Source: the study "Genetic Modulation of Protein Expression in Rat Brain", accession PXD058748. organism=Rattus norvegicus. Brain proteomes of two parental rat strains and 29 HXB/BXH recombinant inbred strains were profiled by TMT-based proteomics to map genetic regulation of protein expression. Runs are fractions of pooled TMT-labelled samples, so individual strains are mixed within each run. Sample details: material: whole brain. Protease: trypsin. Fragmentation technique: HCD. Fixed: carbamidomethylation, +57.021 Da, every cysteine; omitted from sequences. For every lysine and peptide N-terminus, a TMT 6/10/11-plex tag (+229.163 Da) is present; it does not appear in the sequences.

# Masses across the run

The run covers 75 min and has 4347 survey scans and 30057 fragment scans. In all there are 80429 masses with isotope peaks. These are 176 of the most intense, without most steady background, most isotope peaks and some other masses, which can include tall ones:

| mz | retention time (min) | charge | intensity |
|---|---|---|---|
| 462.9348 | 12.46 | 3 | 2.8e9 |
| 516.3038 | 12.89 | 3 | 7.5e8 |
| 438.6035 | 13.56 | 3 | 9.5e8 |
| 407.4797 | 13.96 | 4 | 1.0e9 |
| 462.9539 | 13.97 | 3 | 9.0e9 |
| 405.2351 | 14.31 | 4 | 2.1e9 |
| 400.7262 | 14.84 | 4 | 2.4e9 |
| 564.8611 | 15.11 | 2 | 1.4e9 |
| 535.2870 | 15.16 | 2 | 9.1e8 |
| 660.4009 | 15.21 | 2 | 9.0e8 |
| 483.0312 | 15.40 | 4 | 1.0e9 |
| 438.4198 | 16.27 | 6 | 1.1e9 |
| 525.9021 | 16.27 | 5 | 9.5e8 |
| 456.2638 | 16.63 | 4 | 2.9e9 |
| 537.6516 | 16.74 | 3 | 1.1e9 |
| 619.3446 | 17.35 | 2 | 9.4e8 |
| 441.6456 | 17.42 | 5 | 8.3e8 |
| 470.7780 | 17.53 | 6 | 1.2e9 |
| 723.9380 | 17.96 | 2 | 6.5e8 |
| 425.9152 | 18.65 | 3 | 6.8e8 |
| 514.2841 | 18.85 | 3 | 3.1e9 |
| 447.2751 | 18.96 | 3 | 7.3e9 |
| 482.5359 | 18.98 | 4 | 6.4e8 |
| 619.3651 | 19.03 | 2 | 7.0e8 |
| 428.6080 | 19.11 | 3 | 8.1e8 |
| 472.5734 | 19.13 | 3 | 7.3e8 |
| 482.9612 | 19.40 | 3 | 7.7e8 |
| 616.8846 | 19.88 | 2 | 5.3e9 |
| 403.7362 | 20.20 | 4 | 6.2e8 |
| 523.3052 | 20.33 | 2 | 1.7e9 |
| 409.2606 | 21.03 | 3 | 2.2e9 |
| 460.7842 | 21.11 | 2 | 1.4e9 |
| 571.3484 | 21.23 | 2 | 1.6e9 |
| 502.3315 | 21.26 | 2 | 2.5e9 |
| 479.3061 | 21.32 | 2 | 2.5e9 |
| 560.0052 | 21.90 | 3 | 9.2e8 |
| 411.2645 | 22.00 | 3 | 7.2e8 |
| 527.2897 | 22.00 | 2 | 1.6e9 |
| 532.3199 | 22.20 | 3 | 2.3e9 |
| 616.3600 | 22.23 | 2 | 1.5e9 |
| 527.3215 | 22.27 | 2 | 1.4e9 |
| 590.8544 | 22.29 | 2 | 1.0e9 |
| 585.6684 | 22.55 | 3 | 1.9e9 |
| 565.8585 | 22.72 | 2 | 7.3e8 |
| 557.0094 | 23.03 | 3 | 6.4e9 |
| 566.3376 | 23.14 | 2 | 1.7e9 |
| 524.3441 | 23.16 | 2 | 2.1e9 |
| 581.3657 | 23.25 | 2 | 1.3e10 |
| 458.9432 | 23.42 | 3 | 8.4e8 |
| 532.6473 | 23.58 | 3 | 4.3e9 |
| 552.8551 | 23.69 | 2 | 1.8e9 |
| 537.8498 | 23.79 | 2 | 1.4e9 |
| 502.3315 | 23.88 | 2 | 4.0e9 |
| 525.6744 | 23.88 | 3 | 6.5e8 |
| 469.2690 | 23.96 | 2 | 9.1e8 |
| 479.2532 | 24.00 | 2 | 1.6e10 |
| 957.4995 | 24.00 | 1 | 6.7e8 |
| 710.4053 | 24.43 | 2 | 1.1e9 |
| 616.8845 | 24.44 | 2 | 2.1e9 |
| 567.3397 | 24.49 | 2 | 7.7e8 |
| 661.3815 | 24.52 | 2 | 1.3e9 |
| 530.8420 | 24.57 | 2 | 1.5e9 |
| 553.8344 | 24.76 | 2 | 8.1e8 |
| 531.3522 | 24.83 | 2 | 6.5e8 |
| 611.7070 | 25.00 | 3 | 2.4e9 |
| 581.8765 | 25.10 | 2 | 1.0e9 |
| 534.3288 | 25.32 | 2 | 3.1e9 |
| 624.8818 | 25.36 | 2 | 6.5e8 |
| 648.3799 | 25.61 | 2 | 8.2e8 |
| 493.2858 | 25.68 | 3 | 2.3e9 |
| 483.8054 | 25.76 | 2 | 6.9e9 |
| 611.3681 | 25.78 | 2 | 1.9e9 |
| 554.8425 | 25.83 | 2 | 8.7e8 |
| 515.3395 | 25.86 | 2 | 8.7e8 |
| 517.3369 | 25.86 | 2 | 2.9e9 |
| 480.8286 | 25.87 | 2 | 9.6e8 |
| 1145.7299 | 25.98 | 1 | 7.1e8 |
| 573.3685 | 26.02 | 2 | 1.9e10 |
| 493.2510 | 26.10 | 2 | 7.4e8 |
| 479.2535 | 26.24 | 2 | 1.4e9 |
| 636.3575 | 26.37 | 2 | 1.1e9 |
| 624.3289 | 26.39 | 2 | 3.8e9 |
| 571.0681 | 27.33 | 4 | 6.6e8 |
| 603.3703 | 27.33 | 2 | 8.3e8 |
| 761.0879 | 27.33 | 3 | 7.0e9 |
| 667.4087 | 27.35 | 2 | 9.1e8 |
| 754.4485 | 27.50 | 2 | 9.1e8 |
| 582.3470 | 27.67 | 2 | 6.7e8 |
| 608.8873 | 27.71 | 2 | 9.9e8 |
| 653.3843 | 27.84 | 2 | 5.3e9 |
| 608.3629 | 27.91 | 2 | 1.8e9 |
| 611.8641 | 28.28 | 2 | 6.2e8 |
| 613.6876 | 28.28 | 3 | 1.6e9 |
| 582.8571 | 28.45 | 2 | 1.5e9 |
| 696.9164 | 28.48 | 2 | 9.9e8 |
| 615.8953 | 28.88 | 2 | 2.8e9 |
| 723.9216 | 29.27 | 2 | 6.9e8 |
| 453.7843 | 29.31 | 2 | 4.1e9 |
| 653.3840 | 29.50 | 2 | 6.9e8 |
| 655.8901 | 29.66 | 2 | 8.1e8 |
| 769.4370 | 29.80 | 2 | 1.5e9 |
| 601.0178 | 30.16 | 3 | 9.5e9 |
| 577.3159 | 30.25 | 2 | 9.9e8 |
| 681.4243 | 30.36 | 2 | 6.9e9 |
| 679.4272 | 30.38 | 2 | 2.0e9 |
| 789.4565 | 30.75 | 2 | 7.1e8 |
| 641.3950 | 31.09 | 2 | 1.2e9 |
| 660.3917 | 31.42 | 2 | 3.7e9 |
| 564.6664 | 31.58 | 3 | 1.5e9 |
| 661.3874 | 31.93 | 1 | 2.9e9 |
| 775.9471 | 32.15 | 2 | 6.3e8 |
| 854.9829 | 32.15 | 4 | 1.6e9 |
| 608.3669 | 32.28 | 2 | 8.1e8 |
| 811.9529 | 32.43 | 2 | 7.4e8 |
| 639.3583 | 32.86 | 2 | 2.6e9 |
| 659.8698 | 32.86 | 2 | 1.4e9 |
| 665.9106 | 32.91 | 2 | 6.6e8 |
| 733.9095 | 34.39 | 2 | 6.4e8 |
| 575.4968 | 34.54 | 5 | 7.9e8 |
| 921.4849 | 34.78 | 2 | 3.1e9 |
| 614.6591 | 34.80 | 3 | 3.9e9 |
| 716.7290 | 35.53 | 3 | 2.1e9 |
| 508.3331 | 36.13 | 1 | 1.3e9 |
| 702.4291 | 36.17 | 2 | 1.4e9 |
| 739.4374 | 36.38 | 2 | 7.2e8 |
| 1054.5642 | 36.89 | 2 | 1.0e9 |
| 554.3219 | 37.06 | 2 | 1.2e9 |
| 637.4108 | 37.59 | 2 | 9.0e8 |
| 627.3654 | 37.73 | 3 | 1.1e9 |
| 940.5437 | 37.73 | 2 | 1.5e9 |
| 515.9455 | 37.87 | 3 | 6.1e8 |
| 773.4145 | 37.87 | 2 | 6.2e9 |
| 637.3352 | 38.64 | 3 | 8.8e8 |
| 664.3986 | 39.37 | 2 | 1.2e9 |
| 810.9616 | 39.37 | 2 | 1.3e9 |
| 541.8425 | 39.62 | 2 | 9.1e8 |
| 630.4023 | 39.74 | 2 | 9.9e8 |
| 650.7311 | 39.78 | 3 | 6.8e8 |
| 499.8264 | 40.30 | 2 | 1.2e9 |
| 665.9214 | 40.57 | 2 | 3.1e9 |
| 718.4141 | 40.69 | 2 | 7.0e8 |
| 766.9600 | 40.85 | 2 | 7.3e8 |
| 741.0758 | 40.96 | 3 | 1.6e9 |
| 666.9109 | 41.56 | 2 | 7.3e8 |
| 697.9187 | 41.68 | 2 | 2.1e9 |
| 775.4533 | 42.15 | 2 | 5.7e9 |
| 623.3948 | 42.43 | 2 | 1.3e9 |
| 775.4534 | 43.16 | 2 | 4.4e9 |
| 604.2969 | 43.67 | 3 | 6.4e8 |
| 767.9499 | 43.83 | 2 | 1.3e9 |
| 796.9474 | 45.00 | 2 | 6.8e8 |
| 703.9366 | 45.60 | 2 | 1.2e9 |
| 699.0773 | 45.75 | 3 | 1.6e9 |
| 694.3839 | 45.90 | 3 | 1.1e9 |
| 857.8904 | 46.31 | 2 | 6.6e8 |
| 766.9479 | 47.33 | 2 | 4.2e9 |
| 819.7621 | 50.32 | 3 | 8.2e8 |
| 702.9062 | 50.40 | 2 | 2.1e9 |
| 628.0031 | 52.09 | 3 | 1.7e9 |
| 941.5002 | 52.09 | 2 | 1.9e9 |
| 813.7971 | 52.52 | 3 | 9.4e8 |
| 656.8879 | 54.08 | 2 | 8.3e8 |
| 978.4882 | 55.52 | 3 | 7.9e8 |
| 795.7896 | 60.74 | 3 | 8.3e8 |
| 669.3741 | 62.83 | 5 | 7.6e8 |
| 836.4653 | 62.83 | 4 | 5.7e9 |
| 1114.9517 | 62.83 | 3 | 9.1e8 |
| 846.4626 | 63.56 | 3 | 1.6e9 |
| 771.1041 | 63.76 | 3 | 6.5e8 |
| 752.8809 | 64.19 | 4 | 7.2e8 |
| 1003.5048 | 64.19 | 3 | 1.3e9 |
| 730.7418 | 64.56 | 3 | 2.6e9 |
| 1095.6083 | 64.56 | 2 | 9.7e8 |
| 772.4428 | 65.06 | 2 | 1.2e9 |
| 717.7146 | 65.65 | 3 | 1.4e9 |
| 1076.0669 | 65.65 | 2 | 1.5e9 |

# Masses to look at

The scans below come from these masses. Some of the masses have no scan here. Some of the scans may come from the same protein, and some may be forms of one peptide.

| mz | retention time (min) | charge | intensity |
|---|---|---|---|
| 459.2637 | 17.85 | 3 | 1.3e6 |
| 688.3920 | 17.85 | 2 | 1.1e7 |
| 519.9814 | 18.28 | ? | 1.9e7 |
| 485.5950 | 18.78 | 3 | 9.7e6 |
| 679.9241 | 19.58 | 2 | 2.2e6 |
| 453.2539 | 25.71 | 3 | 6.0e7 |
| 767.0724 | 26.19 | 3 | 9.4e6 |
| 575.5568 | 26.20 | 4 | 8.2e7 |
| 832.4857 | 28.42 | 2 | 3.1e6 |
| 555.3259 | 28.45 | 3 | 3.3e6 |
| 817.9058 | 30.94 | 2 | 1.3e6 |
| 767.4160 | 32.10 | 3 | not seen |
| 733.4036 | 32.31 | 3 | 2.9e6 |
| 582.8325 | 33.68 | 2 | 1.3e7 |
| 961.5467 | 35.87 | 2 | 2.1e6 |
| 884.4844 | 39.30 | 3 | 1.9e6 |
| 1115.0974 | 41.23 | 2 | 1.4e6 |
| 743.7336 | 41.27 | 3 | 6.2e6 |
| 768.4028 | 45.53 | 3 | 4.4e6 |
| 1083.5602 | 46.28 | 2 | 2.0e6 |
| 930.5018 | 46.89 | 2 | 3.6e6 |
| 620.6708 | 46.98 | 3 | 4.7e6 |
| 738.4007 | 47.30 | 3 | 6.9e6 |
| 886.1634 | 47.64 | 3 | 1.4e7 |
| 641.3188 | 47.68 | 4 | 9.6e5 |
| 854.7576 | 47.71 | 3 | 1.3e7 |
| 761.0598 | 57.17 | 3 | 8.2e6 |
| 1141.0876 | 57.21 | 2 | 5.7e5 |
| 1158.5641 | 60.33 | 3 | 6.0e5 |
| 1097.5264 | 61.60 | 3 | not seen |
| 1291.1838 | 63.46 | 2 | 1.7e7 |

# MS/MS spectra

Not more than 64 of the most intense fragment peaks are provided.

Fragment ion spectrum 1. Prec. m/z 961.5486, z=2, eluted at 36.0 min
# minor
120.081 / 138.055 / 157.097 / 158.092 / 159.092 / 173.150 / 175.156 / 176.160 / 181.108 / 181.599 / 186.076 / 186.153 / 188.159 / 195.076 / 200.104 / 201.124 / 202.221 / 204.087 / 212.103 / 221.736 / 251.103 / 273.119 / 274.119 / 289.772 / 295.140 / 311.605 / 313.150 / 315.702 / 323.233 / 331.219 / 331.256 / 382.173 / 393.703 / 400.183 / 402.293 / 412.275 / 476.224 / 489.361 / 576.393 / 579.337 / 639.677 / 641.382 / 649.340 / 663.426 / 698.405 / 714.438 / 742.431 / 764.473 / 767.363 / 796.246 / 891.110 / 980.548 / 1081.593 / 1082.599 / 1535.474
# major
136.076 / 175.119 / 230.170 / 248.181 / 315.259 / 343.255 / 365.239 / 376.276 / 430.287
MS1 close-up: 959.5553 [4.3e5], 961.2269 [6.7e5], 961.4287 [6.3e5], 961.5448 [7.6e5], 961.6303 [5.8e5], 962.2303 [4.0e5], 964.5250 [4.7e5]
Potential peptides:
1) LSPNTVTSETSSLK (99%)
Fragment ions: 230.17 [tag ion], 343.26 [b1], 376.28 [y1], 430.29 [b2], 315.26 [a1], 764.47 [y5], 402.29 [a2], 313.15 [int. PNT], 742.43 [b5], 295.14 [int. PNT-18], 400.18 [int. SPNT], 641.38 [b4], 714.44 [a5], 1082.60 [y8 M+1], 663.43 [y4], 1081.59 [y8], 980.55 [y7], 489.36 [y2], 576.39 [y3], 412.28 [b2-18]

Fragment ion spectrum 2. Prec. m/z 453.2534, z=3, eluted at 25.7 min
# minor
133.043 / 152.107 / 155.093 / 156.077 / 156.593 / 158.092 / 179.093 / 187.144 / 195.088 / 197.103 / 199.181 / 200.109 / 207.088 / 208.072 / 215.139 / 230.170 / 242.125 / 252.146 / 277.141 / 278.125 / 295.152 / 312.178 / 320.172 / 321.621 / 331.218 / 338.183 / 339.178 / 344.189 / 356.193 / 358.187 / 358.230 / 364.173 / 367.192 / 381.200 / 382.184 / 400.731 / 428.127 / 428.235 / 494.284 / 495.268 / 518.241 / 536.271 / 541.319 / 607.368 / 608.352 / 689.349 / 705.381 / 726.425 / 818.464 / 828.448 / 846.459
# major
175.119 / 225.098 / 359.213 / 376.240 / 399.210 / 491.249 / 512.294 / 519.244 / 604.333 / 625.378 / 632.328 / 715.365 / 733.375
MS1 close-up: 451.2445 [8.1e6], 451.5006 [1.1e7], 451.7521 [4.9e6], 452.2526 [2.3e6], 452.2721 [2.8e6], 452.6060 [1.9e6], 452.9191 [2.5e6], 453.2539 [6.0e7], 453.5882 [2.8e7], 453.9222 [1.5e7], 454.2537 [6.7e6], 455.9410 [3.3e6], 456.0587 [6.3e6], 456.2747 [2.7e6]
Potential peptides:
1) ECLTLLSHR (99%)
Fragment ions: 519.24 [b2], 512.29 [y4], 399.21 [y3], 359.21 [b1], 175.12 [y1], 491.25 [a2], 632.33 [b3], 625.38 [y5], 715.37 [b4-18], 604.33 [a3], 733.38 [b4], 225.10 [int. SH], 295.15 [y2-17], 230.17 [tag ion], 382.18 [y3-17], 331.22 [a1], 726.43 [y6], 312.18 [y2], 705.38 [a4], 158.09 [y1-17], 187.14 [int. LT-28], 495.27 [y4-17], 197.10 [int. SH-28], 494.28 [y4-18], 338.18 [int. LSH], 608.35 [y5-17], 207.09 [int. SH-18], 133.04 [immonium C(cam)], 320.17 [int. LSH-18], 846.46 [b5], 156.59 [y2(2+)], 215.14 [int. LT], 818.46 [a5], 200.11 [y3(2+)], 828.45 [b5-18], 381.20 [y3-18], 607.37 [y5-18]

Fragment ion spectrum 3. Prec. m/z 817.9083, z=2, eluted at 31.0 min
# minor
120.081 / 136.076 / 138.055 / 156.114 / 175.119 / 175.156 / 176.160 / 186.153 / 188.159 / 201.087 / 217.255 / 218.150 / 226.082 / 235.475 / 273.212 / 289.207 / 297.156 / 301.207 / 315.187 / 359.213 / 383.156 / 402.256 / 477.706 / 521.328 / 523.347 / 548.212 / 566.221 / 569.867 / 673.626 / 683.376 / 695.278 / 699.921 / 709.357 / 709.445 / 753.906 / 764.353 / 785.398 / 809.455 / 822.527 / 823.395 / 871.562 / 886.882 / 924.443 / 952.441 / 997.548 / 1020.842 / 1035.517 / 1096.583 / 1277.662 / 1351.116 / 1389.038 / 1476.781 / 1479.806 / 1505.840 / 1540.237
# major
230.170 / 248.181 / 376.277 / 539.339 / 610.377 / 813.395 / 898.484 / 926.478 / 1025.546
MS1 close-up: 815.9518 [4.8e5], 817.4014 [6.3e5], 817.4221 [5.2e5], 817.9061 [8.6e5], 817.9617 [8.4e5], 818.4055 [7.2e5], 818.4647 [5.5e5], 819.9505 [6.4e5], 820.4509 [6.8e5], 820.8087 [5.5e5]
Potential peptides:
1) ATFCNECFK (99%)
Fragment ions: 230.17 [tag ion], 376.28 [y1], 301.21 [b1], 402.26 [b2], 273.21 [a1], 709.36 [b4], 521.33 [a3], 683.38 [y3], 924.44 [a6], 523.35 [y2], 823.40 [b5], 120.08 [immonium F], 952.44 [b6]

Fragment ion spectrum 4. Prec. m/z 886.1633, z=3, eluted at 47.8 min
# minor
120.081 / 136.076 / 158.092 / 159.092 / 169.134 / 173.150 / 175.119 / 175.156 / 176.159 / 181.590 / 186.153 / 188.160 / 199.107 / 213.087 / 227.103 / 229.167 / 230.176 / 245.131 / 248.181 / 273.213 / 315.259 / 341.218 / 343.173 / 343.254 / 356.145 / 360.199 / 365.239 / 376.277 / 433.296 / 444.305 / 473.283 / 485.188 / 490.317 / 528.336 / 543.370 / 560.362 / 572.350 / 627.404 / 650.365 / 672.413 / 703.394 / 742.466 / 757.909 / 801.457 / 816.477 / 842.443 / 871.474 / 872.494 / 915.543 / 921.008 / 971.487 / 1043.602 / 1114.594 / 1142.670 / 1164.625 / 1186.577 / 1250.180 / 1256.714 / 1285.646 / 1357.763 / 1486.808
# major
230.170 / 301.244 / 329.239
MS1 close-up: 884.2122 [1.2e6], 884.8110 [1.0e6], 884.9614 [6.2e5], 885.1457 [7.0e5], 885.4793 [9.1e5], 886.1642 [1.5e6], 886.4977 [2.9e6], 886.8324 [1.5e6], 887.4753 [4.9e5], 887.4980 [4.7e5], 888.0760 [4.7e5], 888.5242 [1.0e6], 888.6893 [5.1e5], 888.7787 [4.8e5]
Potential peptides:
1) VPEEEKETNVQVLMVLGAGR (99%)
Fragment ions: 230.17 [tag ion], 301.24 [a1], 329.24 [b1], 757.91 [b9(2+)], 871.47 [b11(2+)], 175.12 [y1], 816.48 [y8], 915.54 [y9], 1043.60 [y10], 921.01 [b12(2+)], 360.20 [y4], 158.09 [y1-17], 703.39 [y7], 1164.63 [y19(2+)], 473.28 [y5], 343.17 [y4-17], 1357.76 [y13], 650.37 [b7(2+)], 971.49 [int. PEEEKE], 341.22 [int. QVL], 356.15 [int. PEE], 1142.67 [y11], 572.35 [y6], 1486.81 [y14], 1256.71 [y12], 842.44 [int. PEEEK], 485.19 [int. PEEE]
Probably co-isolated: LTVEEATASVSEGGGLQGITM[+15.9949]K (3+, m/z 884.81): 376.28 [y1], 444.31 [b2], 543.37 [b3], 672.41 [b4], 801.46 [b5], 872.49 [b6]

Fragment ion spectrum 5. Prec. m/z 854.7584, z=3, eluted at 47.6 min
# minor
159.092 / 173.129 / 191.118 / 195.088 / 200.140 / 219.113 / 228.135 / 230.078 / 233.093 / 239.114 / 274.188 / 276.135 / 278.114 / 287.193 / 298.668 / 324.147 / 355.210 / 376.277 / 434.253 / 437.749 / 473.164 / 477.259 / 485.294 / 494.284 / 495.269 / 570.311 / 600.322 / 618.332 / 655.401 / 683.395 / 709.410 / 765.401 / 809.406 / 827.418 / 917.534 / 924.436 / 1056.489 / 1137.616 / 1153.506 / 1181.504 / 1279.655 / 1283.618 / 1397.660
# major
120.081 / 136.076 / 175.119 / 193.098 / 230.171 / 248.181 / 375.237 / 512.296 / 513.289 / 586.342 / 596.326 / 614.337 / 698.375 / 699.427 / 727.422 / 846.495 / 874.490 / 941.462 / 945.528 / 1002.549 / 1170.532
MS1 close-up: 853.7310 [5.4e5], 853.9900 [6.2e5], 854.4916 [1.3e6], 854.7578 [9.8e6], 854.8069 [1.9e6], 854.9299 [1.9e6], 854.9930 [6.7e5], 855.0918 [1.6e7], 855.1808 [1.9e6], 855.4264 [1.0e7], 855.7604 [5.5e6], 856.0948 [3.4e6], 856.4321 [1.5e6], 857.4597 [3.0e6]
Potential peptides:
1) GPETLFAGYNLNDNEWHTVR (99%)
Fragment ions: 614.34 [b4], 727.42 [b5], 120.08 [immonium F], 136.08 [immonium Y], 513.29 [b3], 1002.55 [b8], 874.49 [b6], 699.43 [a5], 596.33 [b4-18], 512.30 [y4], 230.17 [tag ion], 175.12 [y1], 941.46 [y7], 698.38 [y5], 375.24 [y3], 945.53 [b7], 846.50 [a6], 586.34 [a4], 1170.53 [y9], 287.19 [b1], 239.11 [int. HT], 159.09 [immonium W], 709.41 [b5-18], 1056.49 [y8], 485.29 [a3], 324.15 [int. WH], 274.19 [y2], 1153.51 [y9-17], 1283.62 [y10], 278.11 [int. YN], 200.14 [int. NL-28], 473.16 [int. NDNE], 191.12 [int. FA-28], 219.11 [int. FA], 276.14 [int. FAG], 228.14 [int. NL], 1279.66 [b10], 809.41 [y6-18], 917.53 [a7], 1397.66 [y11], 230.08 [int. ND], 827.42 [y6], 494.28 [y4-18], 924.44 [y7-17]

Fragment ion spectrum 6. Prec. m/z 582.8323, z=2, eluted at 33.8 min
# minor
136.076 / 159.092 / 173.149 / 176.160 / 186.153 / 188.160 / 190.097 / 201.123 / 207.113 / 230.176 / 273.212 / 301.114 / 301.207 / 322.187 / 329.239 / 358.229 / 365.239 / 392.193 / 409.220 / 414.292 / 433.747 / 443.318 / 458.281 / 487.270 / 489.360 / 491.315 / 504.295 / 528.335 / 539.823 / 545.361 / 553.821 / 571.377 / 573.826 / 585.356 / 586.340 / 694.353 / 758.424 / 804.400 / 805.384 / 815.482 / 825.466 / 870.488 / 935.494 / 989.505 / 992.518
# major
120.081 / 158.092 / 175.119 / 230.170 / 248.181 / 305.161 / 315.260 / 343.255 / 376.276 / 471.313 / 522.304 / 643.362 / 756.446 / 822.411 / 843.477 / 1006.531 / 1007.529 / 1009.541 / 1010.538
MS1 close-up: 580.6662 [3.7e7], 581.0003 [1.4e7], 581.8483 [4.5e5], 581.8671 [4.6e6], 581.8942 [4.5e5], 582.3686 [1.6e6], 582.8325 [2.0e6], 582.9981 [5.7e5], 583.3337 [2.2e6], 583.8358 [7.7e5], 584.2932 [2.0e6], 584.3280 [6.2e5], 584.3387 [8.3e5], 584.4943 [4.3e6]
Potential peptides:
1) LQGDLSFR (99%)
Fragment ions: 230.17 [tag ion], 643.36 [b4], 522.30 [y4], 175.12 [y1], 120.08 [immonium F], 343.26 [b1], 843.48 [b6], 822.41 [y7], 158.09 [y1-17], 756.45 [b5], 315.26 [a1], 305.16 [y2-17], 471.31 [b2], 825.47 [b6-18], 528.34 [b3], 301.11 [int. QGD], 694.35 [y6], 392.19 [y3-17], 815.48 [a6], 504.30 [y4-18], 804.40 [y7-18], 805.38 [y7-17], 322.19 [y2], 201.12 [int. LS], 573.83 [p-18(2+)], 409.22 [y3], 443.32 [a2]

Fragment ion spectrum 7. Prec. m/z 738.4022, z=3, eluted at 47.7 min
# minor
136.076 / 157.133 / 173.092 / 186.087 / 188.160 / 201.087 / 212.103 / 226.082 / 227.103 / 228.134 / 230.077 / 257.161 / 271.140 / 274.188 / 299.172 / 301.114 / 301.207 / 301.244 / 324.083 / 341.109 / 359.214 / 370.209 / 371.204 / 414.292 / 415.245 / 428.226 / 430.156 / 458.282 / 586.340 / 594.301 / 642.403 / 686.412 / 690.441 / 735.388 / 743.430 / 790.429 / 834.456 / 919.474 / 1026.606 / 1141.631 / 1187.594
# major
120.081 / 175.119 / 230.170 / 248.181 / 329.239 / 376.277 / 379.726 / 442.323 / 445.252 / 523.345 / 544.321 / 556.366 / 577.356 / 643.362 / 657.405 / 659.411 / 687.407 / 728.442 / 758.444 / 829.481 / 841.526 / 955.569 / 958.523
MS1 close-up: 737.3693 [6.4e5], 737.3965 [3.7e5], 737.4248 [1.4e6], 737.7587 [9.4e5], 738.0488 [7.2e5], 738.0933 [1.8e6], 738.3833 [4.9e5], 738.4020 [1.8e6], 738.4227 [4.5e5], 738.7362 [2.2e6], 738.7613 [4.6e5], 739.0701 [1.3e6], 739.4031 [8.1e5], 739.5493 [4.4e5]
Potential peptides:
1) VLNMAAENDANIAIVGNVR (99%)
Fragment ions: 556.37 [b3], 687.41 [b4], 758.44 [b5], 230.17 [tag ion], 728.44 [y7], 829.48 [b6], 544.32 [y5], 657.41 [y6], 175.12 [y1], 329.24 [b1], 445.25 [y4], 442.32 [b2], 958.52 [b7], 955.57 [y9], 659.41 [a4], 841.53 [y8], 301.24 [a1], 271.14 [int. VGN], 201.09 [int. AE], 230.08 [int. ND], 299.17 [int. ANI], 1187.59 [b9], 228.13 [int. LN], 301.11 [int. NDA], 428.23 [y4-17], 370.21 [int. ANIA], 371.20 [y3-17], 274.19 [y2], 1026.61 [y10], 257.16 [y2-17], 186.09 [int. AN], 1141.63 [y11], 430.16 [int. AEND], 173.09 [int. AE-28]

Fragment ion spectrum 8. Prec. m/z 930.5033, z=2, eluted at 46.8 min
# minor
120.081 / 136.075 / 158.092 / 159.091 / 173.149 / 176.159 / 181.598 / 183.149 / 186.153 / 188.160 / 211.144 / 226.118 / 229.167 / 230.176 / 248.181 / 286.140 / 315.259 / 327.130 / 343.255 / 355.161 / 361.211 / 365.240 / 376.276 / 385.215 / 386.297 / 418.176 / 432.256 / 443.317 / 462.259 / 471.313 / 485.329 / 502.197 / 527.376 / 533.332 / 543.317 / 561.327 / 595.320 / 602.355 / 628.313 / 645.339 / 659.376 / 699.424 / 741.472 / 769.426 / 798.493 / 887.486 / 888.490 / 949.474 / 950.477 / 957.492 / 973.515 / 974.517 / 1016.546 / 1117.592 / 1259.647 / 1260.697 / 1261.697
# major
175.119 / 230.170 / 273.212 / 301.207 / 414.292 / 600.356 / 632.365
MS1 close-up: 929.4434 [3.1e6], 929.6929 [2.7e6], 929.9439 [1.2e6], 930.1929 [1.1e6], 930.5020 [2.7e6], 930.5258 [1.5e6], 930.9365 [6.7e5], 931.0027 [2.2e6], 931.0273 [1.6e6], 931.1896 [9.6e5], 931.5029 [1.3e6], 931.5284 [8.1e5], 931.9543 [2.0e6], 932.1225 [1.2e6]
Potential peptides:
1) IQMGIDQTVPLMER (99%)
Fragment ions: 230.17 [tag ion], 175.12 [y1], 343.26 [b1], 315.26 [a1], 471.31 [b2], 645.34 [y5], 659.38 [b4], 628.31 [y5-17], 973.52 [y8], 887.49 [b6], 158.09 [y1-17], 418.18 [y3-17], 443.32 [a2], 602.36 [b3]

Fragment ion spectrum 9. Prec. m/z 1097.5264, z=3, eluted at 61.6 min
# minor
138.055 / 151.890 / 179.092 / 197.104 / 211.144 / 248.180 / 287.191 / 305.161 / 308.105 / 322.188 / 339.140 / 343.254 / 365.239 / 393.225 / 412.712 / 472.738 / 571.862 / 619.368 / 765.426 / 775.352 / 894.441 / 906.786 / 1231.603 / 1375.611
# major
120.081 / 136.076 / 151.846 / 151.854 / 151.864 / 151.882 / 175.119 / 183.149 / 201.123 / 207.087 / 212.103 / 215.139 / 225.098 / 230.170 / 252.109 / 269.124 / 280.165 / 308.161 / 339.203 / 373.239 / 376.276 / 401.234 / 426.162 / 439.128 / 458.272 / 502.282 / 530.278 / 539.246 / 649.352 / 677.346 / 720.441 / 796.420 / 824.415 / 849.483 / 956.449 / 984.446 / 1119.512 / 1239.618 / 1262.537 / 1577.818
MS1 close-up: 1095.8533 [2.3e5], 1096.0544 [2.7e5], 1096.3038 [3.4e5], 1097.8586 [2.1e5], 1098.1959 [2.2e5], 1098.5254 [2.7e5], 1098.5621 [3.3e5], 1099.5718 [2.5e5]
Potential peptides:
1) GNEFFCYDLSHNPIQSSTDEITLAFR (99%)
Fragment ions: 677.35 [b4], 230.17 [tag ion], 1262.54 [b8], 530.28 [b3], 120.08 [immonium F], 824.42 [b5], 175.12 [y1], 136.08 [immonium Y], 984.45 [b6], 849.48 [y7], 212.10 [int. NP], 1577.82 [y14], 252.11 [int. HN], 502.28 [a3], 956.45 [a6], 439.13 [int. CYD], 183.15 [int. PI-28], 649.35 [a4], 1239.62 [y11], 796.42 [a5], 207.09 [int. SH-18], 225.10 [int. SH], 720.44 [y6], 339.20 [int. PIQ], 201.12 [int. LS], 401.23 [b2], 215.14 [int. IT], 373.24 [a2], 1375.61 [b9], 308.11 [int. FC], 287.19 [b1], 322.19 [y2], 305.16 [y2-17], 211.14 [int. PI], 393.23 [y3], 197.10 [int. SH-28], 339.14 [int. SHN]

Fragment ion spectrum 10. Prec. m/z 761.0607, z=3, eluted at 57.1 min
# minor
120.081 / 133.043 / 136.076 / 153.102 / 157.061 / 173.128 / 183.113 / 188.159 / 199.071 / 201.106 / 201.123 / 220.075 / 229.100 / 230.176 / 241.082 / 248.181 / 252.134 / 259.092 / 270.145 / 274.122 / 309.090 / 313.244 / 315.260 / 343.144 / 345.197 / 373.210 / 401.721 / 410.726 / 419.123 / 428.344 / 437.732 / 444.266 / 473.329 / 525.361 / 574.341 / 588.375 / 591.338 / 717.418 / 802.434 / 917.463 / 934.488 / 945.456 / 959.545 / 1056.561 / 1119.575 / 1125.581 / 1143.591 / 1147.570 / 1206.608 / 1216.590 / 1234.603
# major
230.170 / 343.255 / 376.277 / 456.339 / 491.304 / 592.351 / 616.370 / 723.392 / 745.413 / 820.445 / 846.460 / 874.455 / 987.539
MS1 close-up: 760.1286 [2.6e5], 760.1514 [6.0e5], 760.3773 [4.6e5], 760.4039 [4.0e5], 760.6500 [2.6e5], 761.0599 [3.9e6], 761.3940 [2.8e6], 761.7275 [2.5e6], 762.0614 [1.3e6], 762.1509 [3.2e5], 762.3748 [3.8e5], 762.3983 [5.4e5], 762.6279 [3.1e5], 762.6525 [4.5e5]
Potential peptides:
1) LLCEELCSLNPMTDK (99%)
Fragment ions: 874.46 [b5], 376.28 [y1], 820.45 [y5], 230.17 [tag ion], 745.41 [b4], 592.35 [y3], 456.34 [b2], 616.37 [b3], 987.54 [b6], 343.26 [b1], 723.39 [y4], 491.30 [y2], 846.46 [a5], 201.11 [int. PM-28], 1216.59 [b8-18], 1147.57 [b7], 934.49 [y6], 173.13 [int. SL-28], 133.04 [immonium C(cam)], 717.42 [a4], 315.26 [a1], 1234.60 [b8], 959.55 [a6], 1119.58 [a7], 259.09 [int. EE], 410.73 [y5(2+)], 229.10 [int. PM], 802.43 [y5-18], 588.38 [a3], 183.11 [int. SL-18], 343.14 [int. NPM], 401.72 [y5-18(2+)], 241.08 [int. EE-18], 428.34 [a2], 1206.61 [a8], 917.46 [y6-17], 574.34 [y3-18], 419.12 [int. CEE], 201.12 [int. SL], 274.12 [int. LC]

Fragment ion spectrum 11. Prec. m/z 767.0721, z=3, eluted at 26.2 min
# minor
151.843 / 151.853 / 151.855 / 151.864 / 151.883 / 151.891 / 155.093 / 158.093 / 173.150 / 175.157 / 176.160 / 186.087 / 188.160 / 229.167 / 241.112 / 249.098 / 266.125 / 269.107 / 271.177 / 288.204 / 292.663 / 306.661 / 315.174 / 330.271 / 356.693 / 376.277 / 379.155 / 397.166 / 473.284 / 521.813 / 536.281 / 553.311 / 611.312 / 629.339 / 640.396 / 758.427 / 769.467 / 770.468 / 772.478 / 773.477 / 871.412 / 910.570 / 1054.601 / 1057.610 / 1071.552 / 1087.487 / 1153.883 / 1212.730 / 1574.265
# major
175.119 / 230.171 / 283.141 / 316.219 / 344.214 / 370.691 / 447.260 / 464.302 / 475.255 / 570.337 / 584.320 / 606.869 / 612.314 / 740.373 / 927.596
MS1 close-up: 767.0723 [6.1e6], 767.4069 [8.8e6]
Potential peptides:
1) NMHQMTDGLDKPGQIR (99%)
Fragment ions: 230.17 [tag ion], 344.21 [b1], 612.31 [b3], 475.26 [b2], 464.30 [y6(2+)], 570.34 [y5], 447.26 [a2], 283.14 [int. PGQ], 370.69 [b4(2+)], 175.12 [y1], 584.32 [a3], 927.60 [y6], 606.87 [y9(2+)], 740.37 [b4], 316.22 [a1], 553.31 [y5-17], 269.11 [int. MH], 1087.49 [b7], 1212.73 [y9], 158.09 [y1-17], 288.20 [y2], 266.13 [int. HQ], 473.28 [y4], 910.57 [y6-17], 397.17 [int. MHQ], 241.11 [int. MH-28], 186.09 [int. GQ], 521.81 [y7(2+)], 271.18 [y2-17], 640.40 [int. KPGQ], 871.41 [b5], 306.66 [b3(2+)]

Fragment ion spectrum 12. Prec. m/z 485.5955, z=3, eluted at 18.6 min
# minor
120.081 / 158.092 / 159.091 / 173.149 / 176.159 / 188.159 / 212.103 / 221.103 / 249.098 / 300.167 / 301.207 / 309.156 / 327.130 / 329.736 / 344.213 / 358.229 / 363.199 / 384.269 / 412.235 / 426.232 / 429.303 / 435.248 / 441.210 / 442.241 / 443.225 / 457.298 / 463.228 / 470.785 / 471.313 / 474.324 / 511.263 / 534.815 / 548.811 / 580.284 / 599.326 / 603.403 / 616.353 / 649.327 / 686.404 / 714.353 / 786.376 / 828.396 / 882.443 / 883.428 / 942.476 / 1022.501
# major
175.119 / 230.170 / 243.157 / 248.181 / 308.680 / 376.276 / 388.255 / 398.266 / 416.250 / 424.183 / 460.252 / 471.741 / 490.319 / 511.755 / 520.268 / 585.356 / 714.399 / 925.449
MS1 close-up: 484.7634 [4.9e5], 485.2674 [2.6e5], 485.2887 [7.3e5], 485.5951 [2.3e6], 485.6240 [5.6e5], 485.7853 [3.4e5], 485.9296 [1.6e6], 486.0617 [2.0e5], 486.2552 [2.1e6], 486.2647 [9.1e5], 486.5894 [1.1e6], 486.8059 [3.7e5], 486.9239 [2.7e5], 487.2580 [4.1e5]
Potential peptides:
1) WPPNDRPSTR (99%)
Fragment ions: 230.17 [tag ion], 416.25 [b1], 520.27 [y9(2+)], 460.25 [y4], 175.12 [y1], 511.76 [y9-17(2+)], 308.68 [y5(2+)], 388.26 [a1], 925.45 [y8-17], 424.18 [int. PPND], 471.74 [y8(2+)], 828.40 [y7-17], 599.33 [y5-17], 463.23 [y8-17(2+)], 159.09 [immonium W], 158.09 [y1-17], 443.23 [y4-17], 363.20 [y3], 616.35 [y5], 1022.50 [y9-17], 714.35 [y6-17], 442.24 [y4-18], 580.28 [int. PPNDR], 327.13 [int. PND], 511.26 [y9-18(2+)], 300.17 [y5-17(2+)], 942.48 [y8], 309.16 [int. PPN], 212.10 [int. PN]

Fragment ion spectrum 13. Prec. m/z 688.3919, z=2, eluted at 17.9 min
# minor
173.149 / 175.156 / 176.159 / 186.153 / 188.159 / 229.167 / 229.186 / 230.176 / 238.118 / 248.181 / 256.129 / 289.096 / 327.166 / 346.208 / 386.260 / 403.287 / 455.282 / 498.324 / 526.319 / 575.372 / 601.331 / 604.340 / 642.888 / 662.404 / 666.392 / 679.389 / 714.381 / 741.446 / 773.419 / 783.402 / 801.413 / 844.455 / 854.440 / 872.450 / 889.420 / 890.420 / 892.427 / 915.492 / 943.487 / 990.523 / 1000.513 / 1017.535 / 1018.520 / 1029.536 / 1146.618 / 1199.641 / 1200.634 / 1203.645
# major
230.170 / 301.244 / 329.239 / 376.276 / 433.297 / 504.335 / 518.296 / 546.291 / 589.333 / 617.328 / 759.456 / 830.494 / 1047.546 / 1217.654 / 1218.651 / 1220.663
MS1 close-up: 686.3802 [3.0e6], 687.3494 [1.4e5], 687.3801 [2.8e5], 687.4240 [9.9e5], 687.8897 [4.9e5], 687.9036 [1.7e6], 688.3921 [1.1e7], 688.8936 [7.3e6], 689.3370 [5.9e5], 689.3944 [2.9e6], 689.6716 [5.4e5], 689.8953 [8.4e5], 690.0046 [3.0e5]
Potential peptides:
1) VGCAPSAAGK (99%)
Fragment ions: 230.17 [tag ion], 759.46 [y6], 546.29 [b3], 1047.55 [y9], 617.33 [b4], 589.33 [a4], 301.24 [a1], 518.30 [a3], 433.30 [y2], 329.24 [b1], 504.34 [y3], 830.49 [y7], 376.28 [y1], 575.37 [y4], 386.26 [b2], 872.45 [b7], 801.41 [b6], 943.49 [b8], 662.40 [y5], 990.52 [y8], 844.46 [a7], 773.42 [a6], 1000.51 [b9], 679.39 [p-18(2+)], 327.17 [int. APSA], 915.49 [a8], 256.13 [int. APS], 741.45 [y6-18], 714.38 [b5], 238.12 [int. APS-18], 289.10 [int. GCA], 1029.54 [y9-18], 854.44 [b7-18], 783.40 [b6-18]

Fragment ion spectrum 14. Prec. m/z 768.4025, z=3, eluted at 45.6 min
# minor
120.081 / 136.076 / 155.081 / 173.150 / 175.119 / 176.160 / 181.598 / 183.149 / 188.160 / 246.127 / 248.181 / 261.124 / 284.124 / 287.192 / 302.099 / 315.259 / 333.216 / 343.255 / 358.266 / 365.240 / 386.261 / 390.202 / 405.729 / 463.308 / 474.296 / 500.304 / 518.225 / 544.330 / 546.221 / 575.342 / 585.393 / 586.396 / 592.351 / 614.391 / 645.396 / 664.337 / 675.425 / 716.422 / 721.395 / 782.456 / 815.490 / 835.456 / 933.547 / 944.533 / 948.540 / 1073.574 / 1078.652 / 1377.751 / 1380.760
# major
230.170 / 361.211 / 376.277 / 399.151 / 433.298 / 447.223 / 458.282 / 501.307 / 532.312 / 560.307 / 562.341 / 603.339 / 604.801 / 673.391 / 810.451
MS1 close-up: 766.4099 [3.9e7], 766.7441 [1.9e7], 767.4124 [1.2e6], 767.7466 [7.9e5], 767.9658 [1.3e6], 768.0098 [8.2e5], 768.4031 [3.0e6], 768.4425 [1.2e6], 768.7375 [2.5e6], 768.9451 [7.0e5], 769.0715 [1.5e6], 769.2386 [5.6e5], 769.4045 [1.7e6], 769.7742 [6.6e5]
Potential peptides:
1) CGIIHPGEDFLCLEGK (50%)
2) CGILHPGEDFLCLEGK (50%)
Fragment ions (top candidate): 230.17 [tag ion], 560.31 [b3], 673.39 [b4], 376.28 [y1], 399.15 [int. PGED], 532.31 [a3], 447.22 [b2], 433.30 [y2], 810.45 [b5], 604.80 [b9(2+)], 562.34 [y3], 284.12 [int. PGE], 835.46 [y5], 782.46 [a5], 120.08 [immonium F], 675.43 [y4], 390.20 [b1], 645.40 [a4], 546.22 [int. PGEDF], 948.54 [y6], 302.10 [int. GED], 358.27 [y1-18], 544.33 [y3-18], 405.73 [b5(2+)]

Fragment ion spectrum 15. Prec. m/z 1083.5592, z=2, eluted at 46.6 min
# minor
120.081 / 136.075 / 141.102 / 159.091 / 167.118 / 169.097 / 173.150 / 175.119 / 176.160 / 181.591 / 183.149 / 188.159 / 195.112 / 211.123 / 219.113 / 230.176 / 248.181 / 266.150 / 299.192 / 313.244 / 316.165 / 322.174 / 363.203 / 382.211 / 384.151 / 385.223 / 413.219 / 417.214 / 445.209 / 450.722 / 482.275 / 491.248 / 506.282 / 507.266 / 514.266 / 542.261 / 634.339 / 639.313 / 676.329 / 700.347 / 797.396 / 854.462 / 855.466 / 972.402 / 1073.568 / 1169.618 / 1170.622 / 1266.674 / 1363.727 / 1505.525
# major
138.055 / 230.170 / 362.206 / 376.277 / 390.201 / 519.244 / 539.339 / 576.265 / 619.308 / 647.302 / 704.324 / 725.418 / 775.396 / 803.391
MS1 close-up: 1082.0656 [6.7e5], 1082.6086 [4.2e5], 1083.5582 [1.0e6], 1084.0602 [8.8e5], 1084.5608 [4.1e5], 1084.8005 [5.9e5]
Potential peptides:
1) CEGAGVPPPAFEWYK (99%)
Fragment ions: 704.32 [b5], 230.17 [tag ion], 647.30 [b4], 775.40 [a6], 376.28 [y1], 539.34 [y2], 576.27 [b3], 362.21 [a1], 390.20 [b1], 619.31 [a4], 803.39 [b6], 519.24 [b2], 725.42 [y3], 266.15 [int. PPA], 542.26 [int. PPAFE], 491.25 [a2], 363.20 [int. PPPA], 1170.62 [y7 M+1], 676.33 [a5], 1169.62 [y7], 1266.67 [y8], 1363.73 [y9], 169.10 [int. PA], 413.22 [int. PPAF], 445.21 [int. PAFE], 120.08 [immonium F], 159.09 [immonium W], 195.11 [int. PP], 141.10 [int. PA-28], 316.17 [int. PAF], 639.31 [int. PPPAFE], 854.46 [y4], 167.12 [int. PP-28], 136.08 [immonium Y], 219.11 [int. AF]

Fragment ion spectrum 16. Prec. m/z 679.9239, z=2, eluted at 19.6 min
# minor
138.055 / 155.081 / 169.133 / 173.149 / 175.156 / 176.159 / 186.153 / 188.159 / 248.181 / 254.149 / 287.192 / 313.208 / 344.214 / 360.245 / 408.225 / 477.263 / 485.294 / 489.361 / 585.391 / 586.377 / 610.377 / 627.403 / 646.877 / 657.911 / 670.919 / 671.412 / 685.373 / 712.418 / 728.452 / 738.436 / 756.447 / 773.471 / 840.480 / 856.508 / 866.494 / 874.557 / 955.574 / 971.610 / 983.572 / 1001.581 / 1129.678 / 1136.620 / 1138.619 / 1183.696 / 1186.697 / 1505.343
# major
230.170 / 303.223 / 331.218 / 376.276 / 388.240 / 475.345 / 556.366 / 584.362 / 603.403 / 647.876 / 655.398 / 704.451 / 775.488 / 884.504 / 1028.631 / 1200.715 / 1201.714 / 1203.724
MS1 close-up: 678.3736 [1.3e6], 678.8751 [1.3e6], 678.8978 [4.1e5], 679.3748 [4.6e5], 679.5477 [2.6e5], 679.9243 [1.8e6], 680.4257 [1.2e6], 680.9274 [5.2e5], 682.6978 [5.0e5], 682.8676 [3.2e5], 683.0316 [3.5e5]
Potential peptides:
1) TGPVATQVK (99%)
Fragment ions: 230.17 [tag ion], 376.28 [y1], 584.36 [b4], 556.37 [a4], 331.22 [b1], 655.40 [b5], 388.24 [b2], 884.50 [b7], 475.35 [y2], 603.40 [y3], 704.45 [y4], 775.49 [y5], 303.22 [a1], 1028.63 [y8], 983.57 [b8], 971.61 [y7], 756.45 [b6], 670.92 [p-18(2+)], 627.40 [a5], 856.51 [a7], 866.49 [b7-18], 344.21 [y4-17(2+)], 738.44 [b6-18], 586.38 [y3-17], 254.15 [int. GPV], 728.45 [a6], 671.41 [p-17(2+)], 360.25 [a2], 585.39 [y3-18], 874.56 [y6], 155.08 [int. GP], 485.29 [b3], 955.57 [a8]

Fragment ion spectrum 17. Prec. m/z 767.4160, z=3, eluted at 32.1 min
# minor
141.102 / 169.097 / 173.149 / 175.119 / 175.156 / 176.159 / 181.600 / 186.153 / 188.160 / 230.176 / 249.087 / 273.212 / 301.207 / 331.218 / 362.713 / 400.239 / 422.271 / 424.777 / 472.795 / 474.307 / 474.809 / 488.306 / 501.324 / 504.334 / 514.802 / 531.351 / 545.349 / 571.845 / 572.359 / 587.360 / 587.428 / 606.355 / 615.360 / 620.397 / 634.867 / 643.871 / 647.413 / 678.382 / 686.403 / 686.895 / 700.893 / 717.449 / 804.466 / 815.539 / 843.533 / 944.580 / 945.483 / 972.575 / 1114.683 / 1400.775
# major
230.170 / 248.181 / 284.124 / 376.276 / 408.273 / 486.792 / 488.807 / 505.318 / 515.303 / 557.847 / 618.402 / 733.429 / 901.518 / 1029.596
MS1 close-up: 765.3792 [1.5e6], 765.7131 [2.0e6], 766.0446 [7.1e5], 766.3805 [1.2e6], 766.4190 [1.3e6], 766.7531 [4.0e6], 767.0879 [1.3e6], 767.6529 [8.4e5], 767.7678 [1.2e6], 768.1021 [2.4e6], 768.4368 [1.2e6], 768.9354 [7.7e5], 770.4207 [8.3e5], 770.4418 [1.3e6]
Potential peptides:
1) ASIANSDGPPAGSQTPPFK (90%)
Fragment ions: 230.17 [tag ion], 376.28 [y1], 717.45 [y4], 620.40 [y3], 945.48 [b8], 572.36 [b4], 301.21 [b1], 686.40 [b5], 678.38 [y11(2+)], 273.21 [a1], 501.32 [b3]

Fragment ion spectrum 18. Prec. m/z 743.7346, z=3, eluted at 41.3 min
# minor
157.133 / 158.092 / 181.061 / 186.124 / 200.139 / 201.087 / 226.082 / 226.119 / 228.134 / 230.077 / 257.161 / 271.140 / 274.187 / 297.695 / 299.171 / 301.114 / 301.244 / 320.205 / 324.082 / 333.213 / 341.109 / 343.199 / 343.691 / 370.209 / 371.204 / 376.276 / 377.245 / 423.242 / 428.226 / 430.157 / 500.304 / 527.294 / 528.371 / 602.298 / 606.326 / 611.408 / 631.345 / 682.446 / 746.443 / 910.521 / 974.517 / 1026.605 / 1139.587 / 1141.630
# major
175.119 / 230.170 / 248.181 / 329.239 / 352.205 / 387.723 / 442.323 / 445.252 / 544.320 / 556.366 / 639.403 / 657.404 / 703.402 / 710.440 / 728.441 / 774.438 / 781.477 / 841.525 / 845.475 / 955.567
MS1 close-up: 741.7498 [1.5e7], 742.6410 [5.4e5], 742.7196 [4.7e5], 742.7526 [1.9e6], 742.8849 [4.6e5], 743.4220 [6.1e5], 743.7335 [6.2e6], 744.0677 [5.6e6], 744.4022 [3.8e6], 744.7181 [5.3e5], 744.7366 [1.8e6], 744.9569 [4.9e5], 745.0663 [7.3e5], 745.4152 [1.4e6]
Compared with scan 7, this peptide measures about 16.00 Da heavier. Recurring here: scan 7's y4, y5, y6, y7, y8, y9, y10 and y11. Shifted by that mass: scan 7's b4 to 703.40, b5 to 774.44, b6 to 845.48, b7 to 974.52.
Potential peptides:
1) VLNM[+15.9949]AAENDANIAIVGNVR (99%)
Fragment ions: 556.37 [b3], 728.44 [y7], 230.17 [tag ion], 703.40 [b4], 774.44 [b5], 544.32 [y5], 657.40 [y6], 442.32 [b2], 445.25 [y4], 329.24 [b1], 710.44 [b5-64], 175.12 [y1], 845.48 [b6], 639.40 [b4-64], 955.57 [y9], 841.53 [y8], 781.48 [b6-64], 271.14 [int. VGN], 1026.61 [y10], 974.52 [b7], 257.16 [y2-17], 301.24 [a1], 228.13 [int. LN], 528.37 [a3], 200.14 [int. LN-28], 299.17 [int. ANI], 910.52 [b7-64], 158.09 [y1-17], 201.09 [int. AE], 746.44 [a5], 230.08 [int. ND], 371.20 [y3-17], 428.23 [y4-17], 301.11 [int. NDA], 1139.59 [b9-64], 1141.63 [y11], 370.21 [int. ANIA], 430.16 [int. AEND], 527.29 [y5-17], 274.19 [y2]

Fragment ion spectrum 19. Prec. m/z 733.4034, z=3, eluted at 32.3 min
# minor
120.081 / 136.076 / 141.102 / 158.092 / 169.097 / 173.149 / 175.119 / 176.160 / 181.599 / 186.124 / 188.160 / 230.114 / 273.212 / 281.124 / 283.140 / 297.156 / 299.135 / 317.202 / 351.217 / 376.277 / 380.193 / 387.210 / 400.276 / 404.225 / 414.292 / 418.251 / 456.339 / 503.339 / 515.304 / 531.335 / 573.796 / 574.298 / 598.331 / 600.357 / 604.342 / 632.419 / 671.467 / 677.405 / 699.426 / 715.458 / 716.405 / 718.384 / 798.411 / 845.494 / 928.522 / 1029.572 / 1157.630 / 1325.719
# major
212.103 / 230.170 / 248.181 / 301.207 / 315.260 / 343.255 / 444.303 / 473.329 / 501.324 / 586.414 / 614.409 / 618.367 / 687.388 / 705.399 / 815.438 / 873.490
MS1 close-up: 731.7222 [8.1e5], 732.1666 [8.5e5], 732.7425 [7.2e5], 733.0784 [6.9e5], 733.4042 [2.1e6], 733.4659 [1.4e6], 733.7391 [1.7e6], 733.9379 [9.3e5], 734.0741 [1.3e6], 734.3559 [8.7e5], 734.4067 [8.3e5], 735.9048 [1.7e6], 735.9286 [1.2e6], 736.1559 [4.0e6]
Potential peptides:
1) STLSSPAPAQTLPNSITQR (99%)
Fragment ions: 230.17 [tag ion], 815.44 [y7], 705.40 [b5], 873.49 [b7], 687.39 [b5-18], 618.37 [b4], 845.49 [a7], 531.34 [b3], 175.12 [y1], 418.25 [b2], 297.16 [int. PAQ], 299.14 [int. PNS], 1029.57 [y9], 600.36 [b4-18], 404.23 [y3], 677.41 [a5], 604.34 [y5], 718.38 [y6], 928.52 [y8], 281.12 [int. PNS-18], 317.20 [b1], 1157.63 [y10], 503.34 [a3], 798.41 [y7-17], 1325.72 [y12], 158.09 [y1-17]

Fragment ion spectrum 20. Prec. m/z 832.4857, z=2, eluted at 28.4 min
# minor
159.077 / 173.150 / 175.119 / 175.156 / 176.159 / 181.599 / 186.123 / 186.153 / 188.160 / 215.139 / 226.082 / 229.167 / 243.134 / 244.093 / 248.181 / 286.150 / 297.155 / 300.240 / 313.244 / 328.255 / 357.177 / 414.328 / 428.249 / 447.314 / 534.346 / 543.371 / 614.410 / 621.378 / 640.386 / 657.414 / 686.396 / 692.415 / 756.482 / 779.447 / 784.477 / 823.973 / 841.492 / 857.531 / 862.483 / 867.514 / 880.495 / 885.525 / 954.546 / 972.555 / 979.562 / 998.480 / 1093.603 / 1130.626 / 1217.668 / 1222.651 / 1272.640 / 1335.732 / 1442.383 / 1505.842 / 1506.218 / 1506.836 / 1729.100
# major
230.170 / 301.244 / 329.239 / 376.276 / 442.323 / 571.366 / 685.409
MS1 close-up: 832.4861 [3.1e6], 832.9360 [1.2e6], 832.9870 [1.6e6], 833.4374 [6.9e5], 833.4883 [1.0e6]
Potential peptides:
1) VIENVTSASSAK (99%)
Fragment ions: 230.17 [tag ion], 329.24 [b1], 301.24 [a1], 685.41 [b4], 571.37 [b3], 376.28 [y1], 442.32 [b2], 880.50 [y7], 621.38 [y4], 447.31 [y2], 534.35 [y3], 756.48 [a5], 784.48 [b5], 779.45 [y6], 414.33 [a2], 543.37 [a3], 692.42 [y5], 657.41 [a4], 885.53 [b6], 1093.60 [y9], 972.56 [b7], 1222.65 [y10], 357.18 [int. IEN], 954.55 [b7-18], 979.56 [y8], 244.09 [int. EN], 1335.73 [y11], 243.13 [int. IE], 1217.67 [b10], 823.97 [p-17(2+)], 215.14 [int. IE-28], 862.48 [y7-18], 867.51 [b6-18], 857.53 [a6], 1130.63 [b9], 159.08 [int. SA], 226.08 [int. EN-18]

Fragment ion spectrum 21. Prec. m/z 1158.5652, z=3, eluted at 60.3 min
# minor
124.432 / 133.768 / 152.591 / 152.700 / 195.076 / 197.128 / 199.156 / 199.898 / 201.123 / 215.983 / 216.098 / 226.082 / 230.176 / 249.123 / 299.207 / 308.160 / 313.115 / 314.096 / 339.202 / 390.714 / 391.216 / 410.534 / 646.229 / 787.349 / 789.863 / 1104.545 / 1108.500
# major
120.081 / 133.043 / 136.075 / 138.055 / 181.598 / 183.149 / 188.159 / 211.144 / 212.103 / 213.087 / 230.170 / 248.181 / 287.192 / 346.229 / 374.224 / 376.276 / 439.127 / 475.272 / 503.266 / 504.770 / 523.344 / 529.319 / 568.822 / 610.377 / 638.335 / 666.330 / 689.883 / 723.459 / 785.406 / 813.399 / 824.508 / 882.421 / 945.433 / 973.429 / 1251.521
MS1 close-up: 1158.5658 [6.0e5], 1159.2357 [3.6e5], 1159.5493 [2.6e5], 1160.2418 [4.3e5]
Potential peptides:
1) GSEYFCYDLSQNPIQSSSDEITLSFK (90%)
Fragment ions: 230.17 [tag ion], 666.33 [b4], 376.28 [y1], 1251.52 [b8], 813.40 [b5], 503.27 [b3], 183.15 [int. PI-28], 610.38 [y3], 523.34 [y2], 973.43 [b6], 824.51 [y5], 638.34 [a4], 136.08 [immonium Y], 120.08 [immonium F], 723.46 [y4], 785.41 [a5], 945.43 [a6], 475.27 [a3], 439.13 [int. CYD], 212.10 [int. NP], 133.04 [immonium C(cam)], 211.14 [int. PI], 374.22 [b2], 287.19 [b1], 346.23 [a2], 339.20 [int. PIQ], 216.10 [int. SQ], 201.12 [int. LS]

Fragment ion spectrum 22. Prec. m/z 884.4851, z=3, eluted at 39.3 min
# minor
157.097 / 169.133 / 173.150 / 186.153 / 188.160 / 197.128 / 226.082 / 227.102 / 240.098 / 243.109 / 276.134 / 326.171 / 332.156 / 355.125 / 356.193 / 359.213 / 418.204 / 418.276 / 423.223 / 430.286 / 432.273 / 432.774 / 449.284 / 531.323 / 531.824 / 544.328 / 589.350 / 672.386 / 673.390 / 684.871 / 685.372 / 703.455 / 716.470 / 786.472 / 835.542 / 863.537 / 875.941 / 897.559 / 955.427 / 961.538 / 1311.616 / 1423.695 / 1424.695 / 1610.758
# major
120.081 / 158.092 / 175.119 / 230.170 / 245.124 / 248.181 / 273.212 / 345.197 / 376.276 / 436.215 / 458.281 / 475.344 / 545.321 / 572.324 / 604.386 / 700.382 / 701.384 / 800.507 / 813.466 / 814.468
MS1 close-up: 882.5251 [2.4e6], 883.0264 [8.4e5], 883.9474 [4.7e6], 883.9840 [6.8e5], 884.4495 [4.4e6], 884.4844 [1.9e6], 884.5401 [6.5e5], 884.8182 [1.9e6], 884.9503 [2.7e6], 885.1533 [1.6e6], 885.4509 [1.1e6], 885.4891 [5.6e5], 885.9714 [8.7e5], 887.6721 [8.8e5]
Potential peptides:
1) EKFPEFCSSPSPPVEVK (99%)
Fragment ions: 230.17 [tag ion], 376.28 [y1], 120.08 [immonium F], 604.39 [y3], 475.34 [y2], 545.32 [b5(2+)], 800.51 [y5], 716.47 [b2], 897.56 [y6], 449.28 [y6(2+)], 703.46 [y4], 835.54 [a3], 326.17 [int. PVE], 423.22 [int. PPVE], 359.21 [b1], 432.27 [b3(2+)], 863.54 [b3]
Probably co-isolated: DLNQLFQQDSSSR (2+, m/z 883.95): 175.12 [y1], 436.22 [y4], 458.28 [b2], 572.32 [b3], 700.38 [b4], 813.47 [b5]

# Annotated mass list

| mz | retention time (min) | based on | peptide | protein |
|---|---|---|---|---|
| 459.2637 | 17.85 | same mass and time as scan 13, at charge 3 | VGCAPSAAGK | Nrxn2 |
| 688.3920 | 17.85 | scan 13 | VGCAPSAAGK | Nrxn2 |
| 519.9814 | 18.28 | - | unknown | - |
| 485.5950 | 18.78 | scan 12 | WPPNDRPSTR | Nrxn1 (or a close relative) |
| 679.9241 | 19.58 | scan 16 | TGPVATQVK | Treacher Collins Franceschetti syndrome 1, homolog (Predicted), isoform CRA_a (A6IXE0) |
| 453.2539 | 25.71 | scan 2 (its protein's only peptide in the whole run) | ECLTLLSHR | Mtx1 (rests on one peptide) |
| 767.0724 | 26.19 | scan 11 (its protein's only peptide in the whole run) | NMHQMTDGLDKPGQIR | Slc6a1 (rests on one peptide) |
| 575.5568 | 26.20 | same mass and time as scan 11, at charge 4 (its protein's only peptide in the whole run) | NMHQMTDGLDKPGQIR | Slc6a1 (rests on one peptide) |
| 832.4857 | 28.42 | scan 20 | VIENVTSASSAK | Zfp638 |
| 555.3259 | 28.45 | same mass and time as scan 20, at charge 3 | VIENVTSASSAK | Zfp638 |
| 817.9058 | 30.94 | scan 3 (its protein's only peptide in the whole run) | ATFCNECFK | Trim46 (rests on one peptide) |
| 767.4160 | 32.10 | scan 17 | ASIANSDGPPAGSQTPPFK | Phactr2 |
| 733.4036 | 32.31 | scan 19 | STLSSPAPAQTLPNSITQR | Treacher Collins Franceschetti syndrome 1, homolog (Predicted), isoform CRA_a (A6IXE0) |
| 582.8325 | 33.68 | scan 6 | LQGDLSFR | Nrxn2 |
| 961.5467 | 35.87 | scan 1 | LSPNTVTSETSSLK | Phactr2 |
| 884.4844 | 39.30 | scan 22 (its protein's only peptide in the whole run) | EKFPEFCSSPSPPVEVK | Ints3 (rests on one peptide) |
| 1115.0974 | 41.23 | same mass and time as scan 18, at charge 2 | VLNM[+15.9949]AAENDANIAIVGNVR | Nrxn1 |
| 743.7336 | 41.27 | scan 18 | VLNM[+15.9949]AAENDANIAIVGNVR | Nrxn1 |
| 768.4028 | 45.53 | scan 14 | CGIIHPGEDFLCLEGK (I or L uncertain) | Atp2b1 (or a close relative) |
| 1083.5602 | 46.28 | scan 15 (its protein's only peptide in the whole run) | CEGAGVPPPAFEWYK | Negr1 (rests on one peptide) |
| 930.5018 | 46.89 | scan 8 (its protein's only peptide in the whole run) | IQMGIDQTVPLMER | Borcs5 (rests on one peptide) |
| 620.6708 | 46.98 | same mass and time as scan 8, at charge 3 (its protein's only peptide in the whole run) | IQMGIDQTVPLMER | Borcs5 (rests on one peptide) |
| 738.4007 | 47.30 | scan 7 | VLNMAAENDANIAIVGNVR | Nrxn1 |
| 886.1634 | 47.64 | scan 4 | VPEEEKETNVQVLMVLGAGR | Prmt5 |
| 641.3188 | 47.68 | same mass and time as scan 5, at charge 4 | GPETLFAGYNLNDNEWHTVR | Nrxn1 |
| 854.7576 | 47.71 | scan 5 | GPETLFAGYNLNDNEWHTVR | Nrxn1 |
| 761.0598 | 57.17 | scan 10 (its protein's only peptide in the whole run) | LLCEELCSLNPMTDK | Dis3l2 (rests on one peptide) |
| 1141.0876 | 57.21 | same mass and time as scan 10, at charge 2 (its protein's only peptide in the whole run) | LLCEELCSLNPMTDK | Dis3l2 (rests on one peptide) |
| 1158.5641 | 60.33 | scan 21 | GSEYFCYDLSQNPIQSSSDEITLSFK | Nrxn1 |
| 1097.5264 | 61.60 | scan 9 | GNEFFCYDLSHNPIQSSTDEITLAFR | Nrxn2 |
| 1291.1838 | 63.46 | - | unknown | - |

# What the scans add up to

- Scans 1 and 17: 2 peptides of Phosphatase and actin regulator 2 (Phactr2, P62025). These scans cover residues 22-40 and 212-225 of its 569 residues.
- Scans 5, 7, 12, 18 and 21: 4 peptides of Neurexin-1 (Nrxn1, Q63372). These scans cover residues 304-329, 817-836, 1162-1171 and 1330-1348 of its 1530 residues. 1 of the peptides could also come from a close relative.
- Scans 6, 9 and 13: 3 peptides of Neurexin-2 (Nrxn2, Q63374). These scans cover residues 294-319, 478-485 and 801-810 of its 1715 residues.
- Scans 16 and 19: 2 peptides of Treacher Collins Franceschetti syndrome 1, homolog (Predicted), isoform CRA_a (Tcof1_predicted, A6IXE0). These scans cover residues 503-511 and 1161-1179 of its 1395 residues.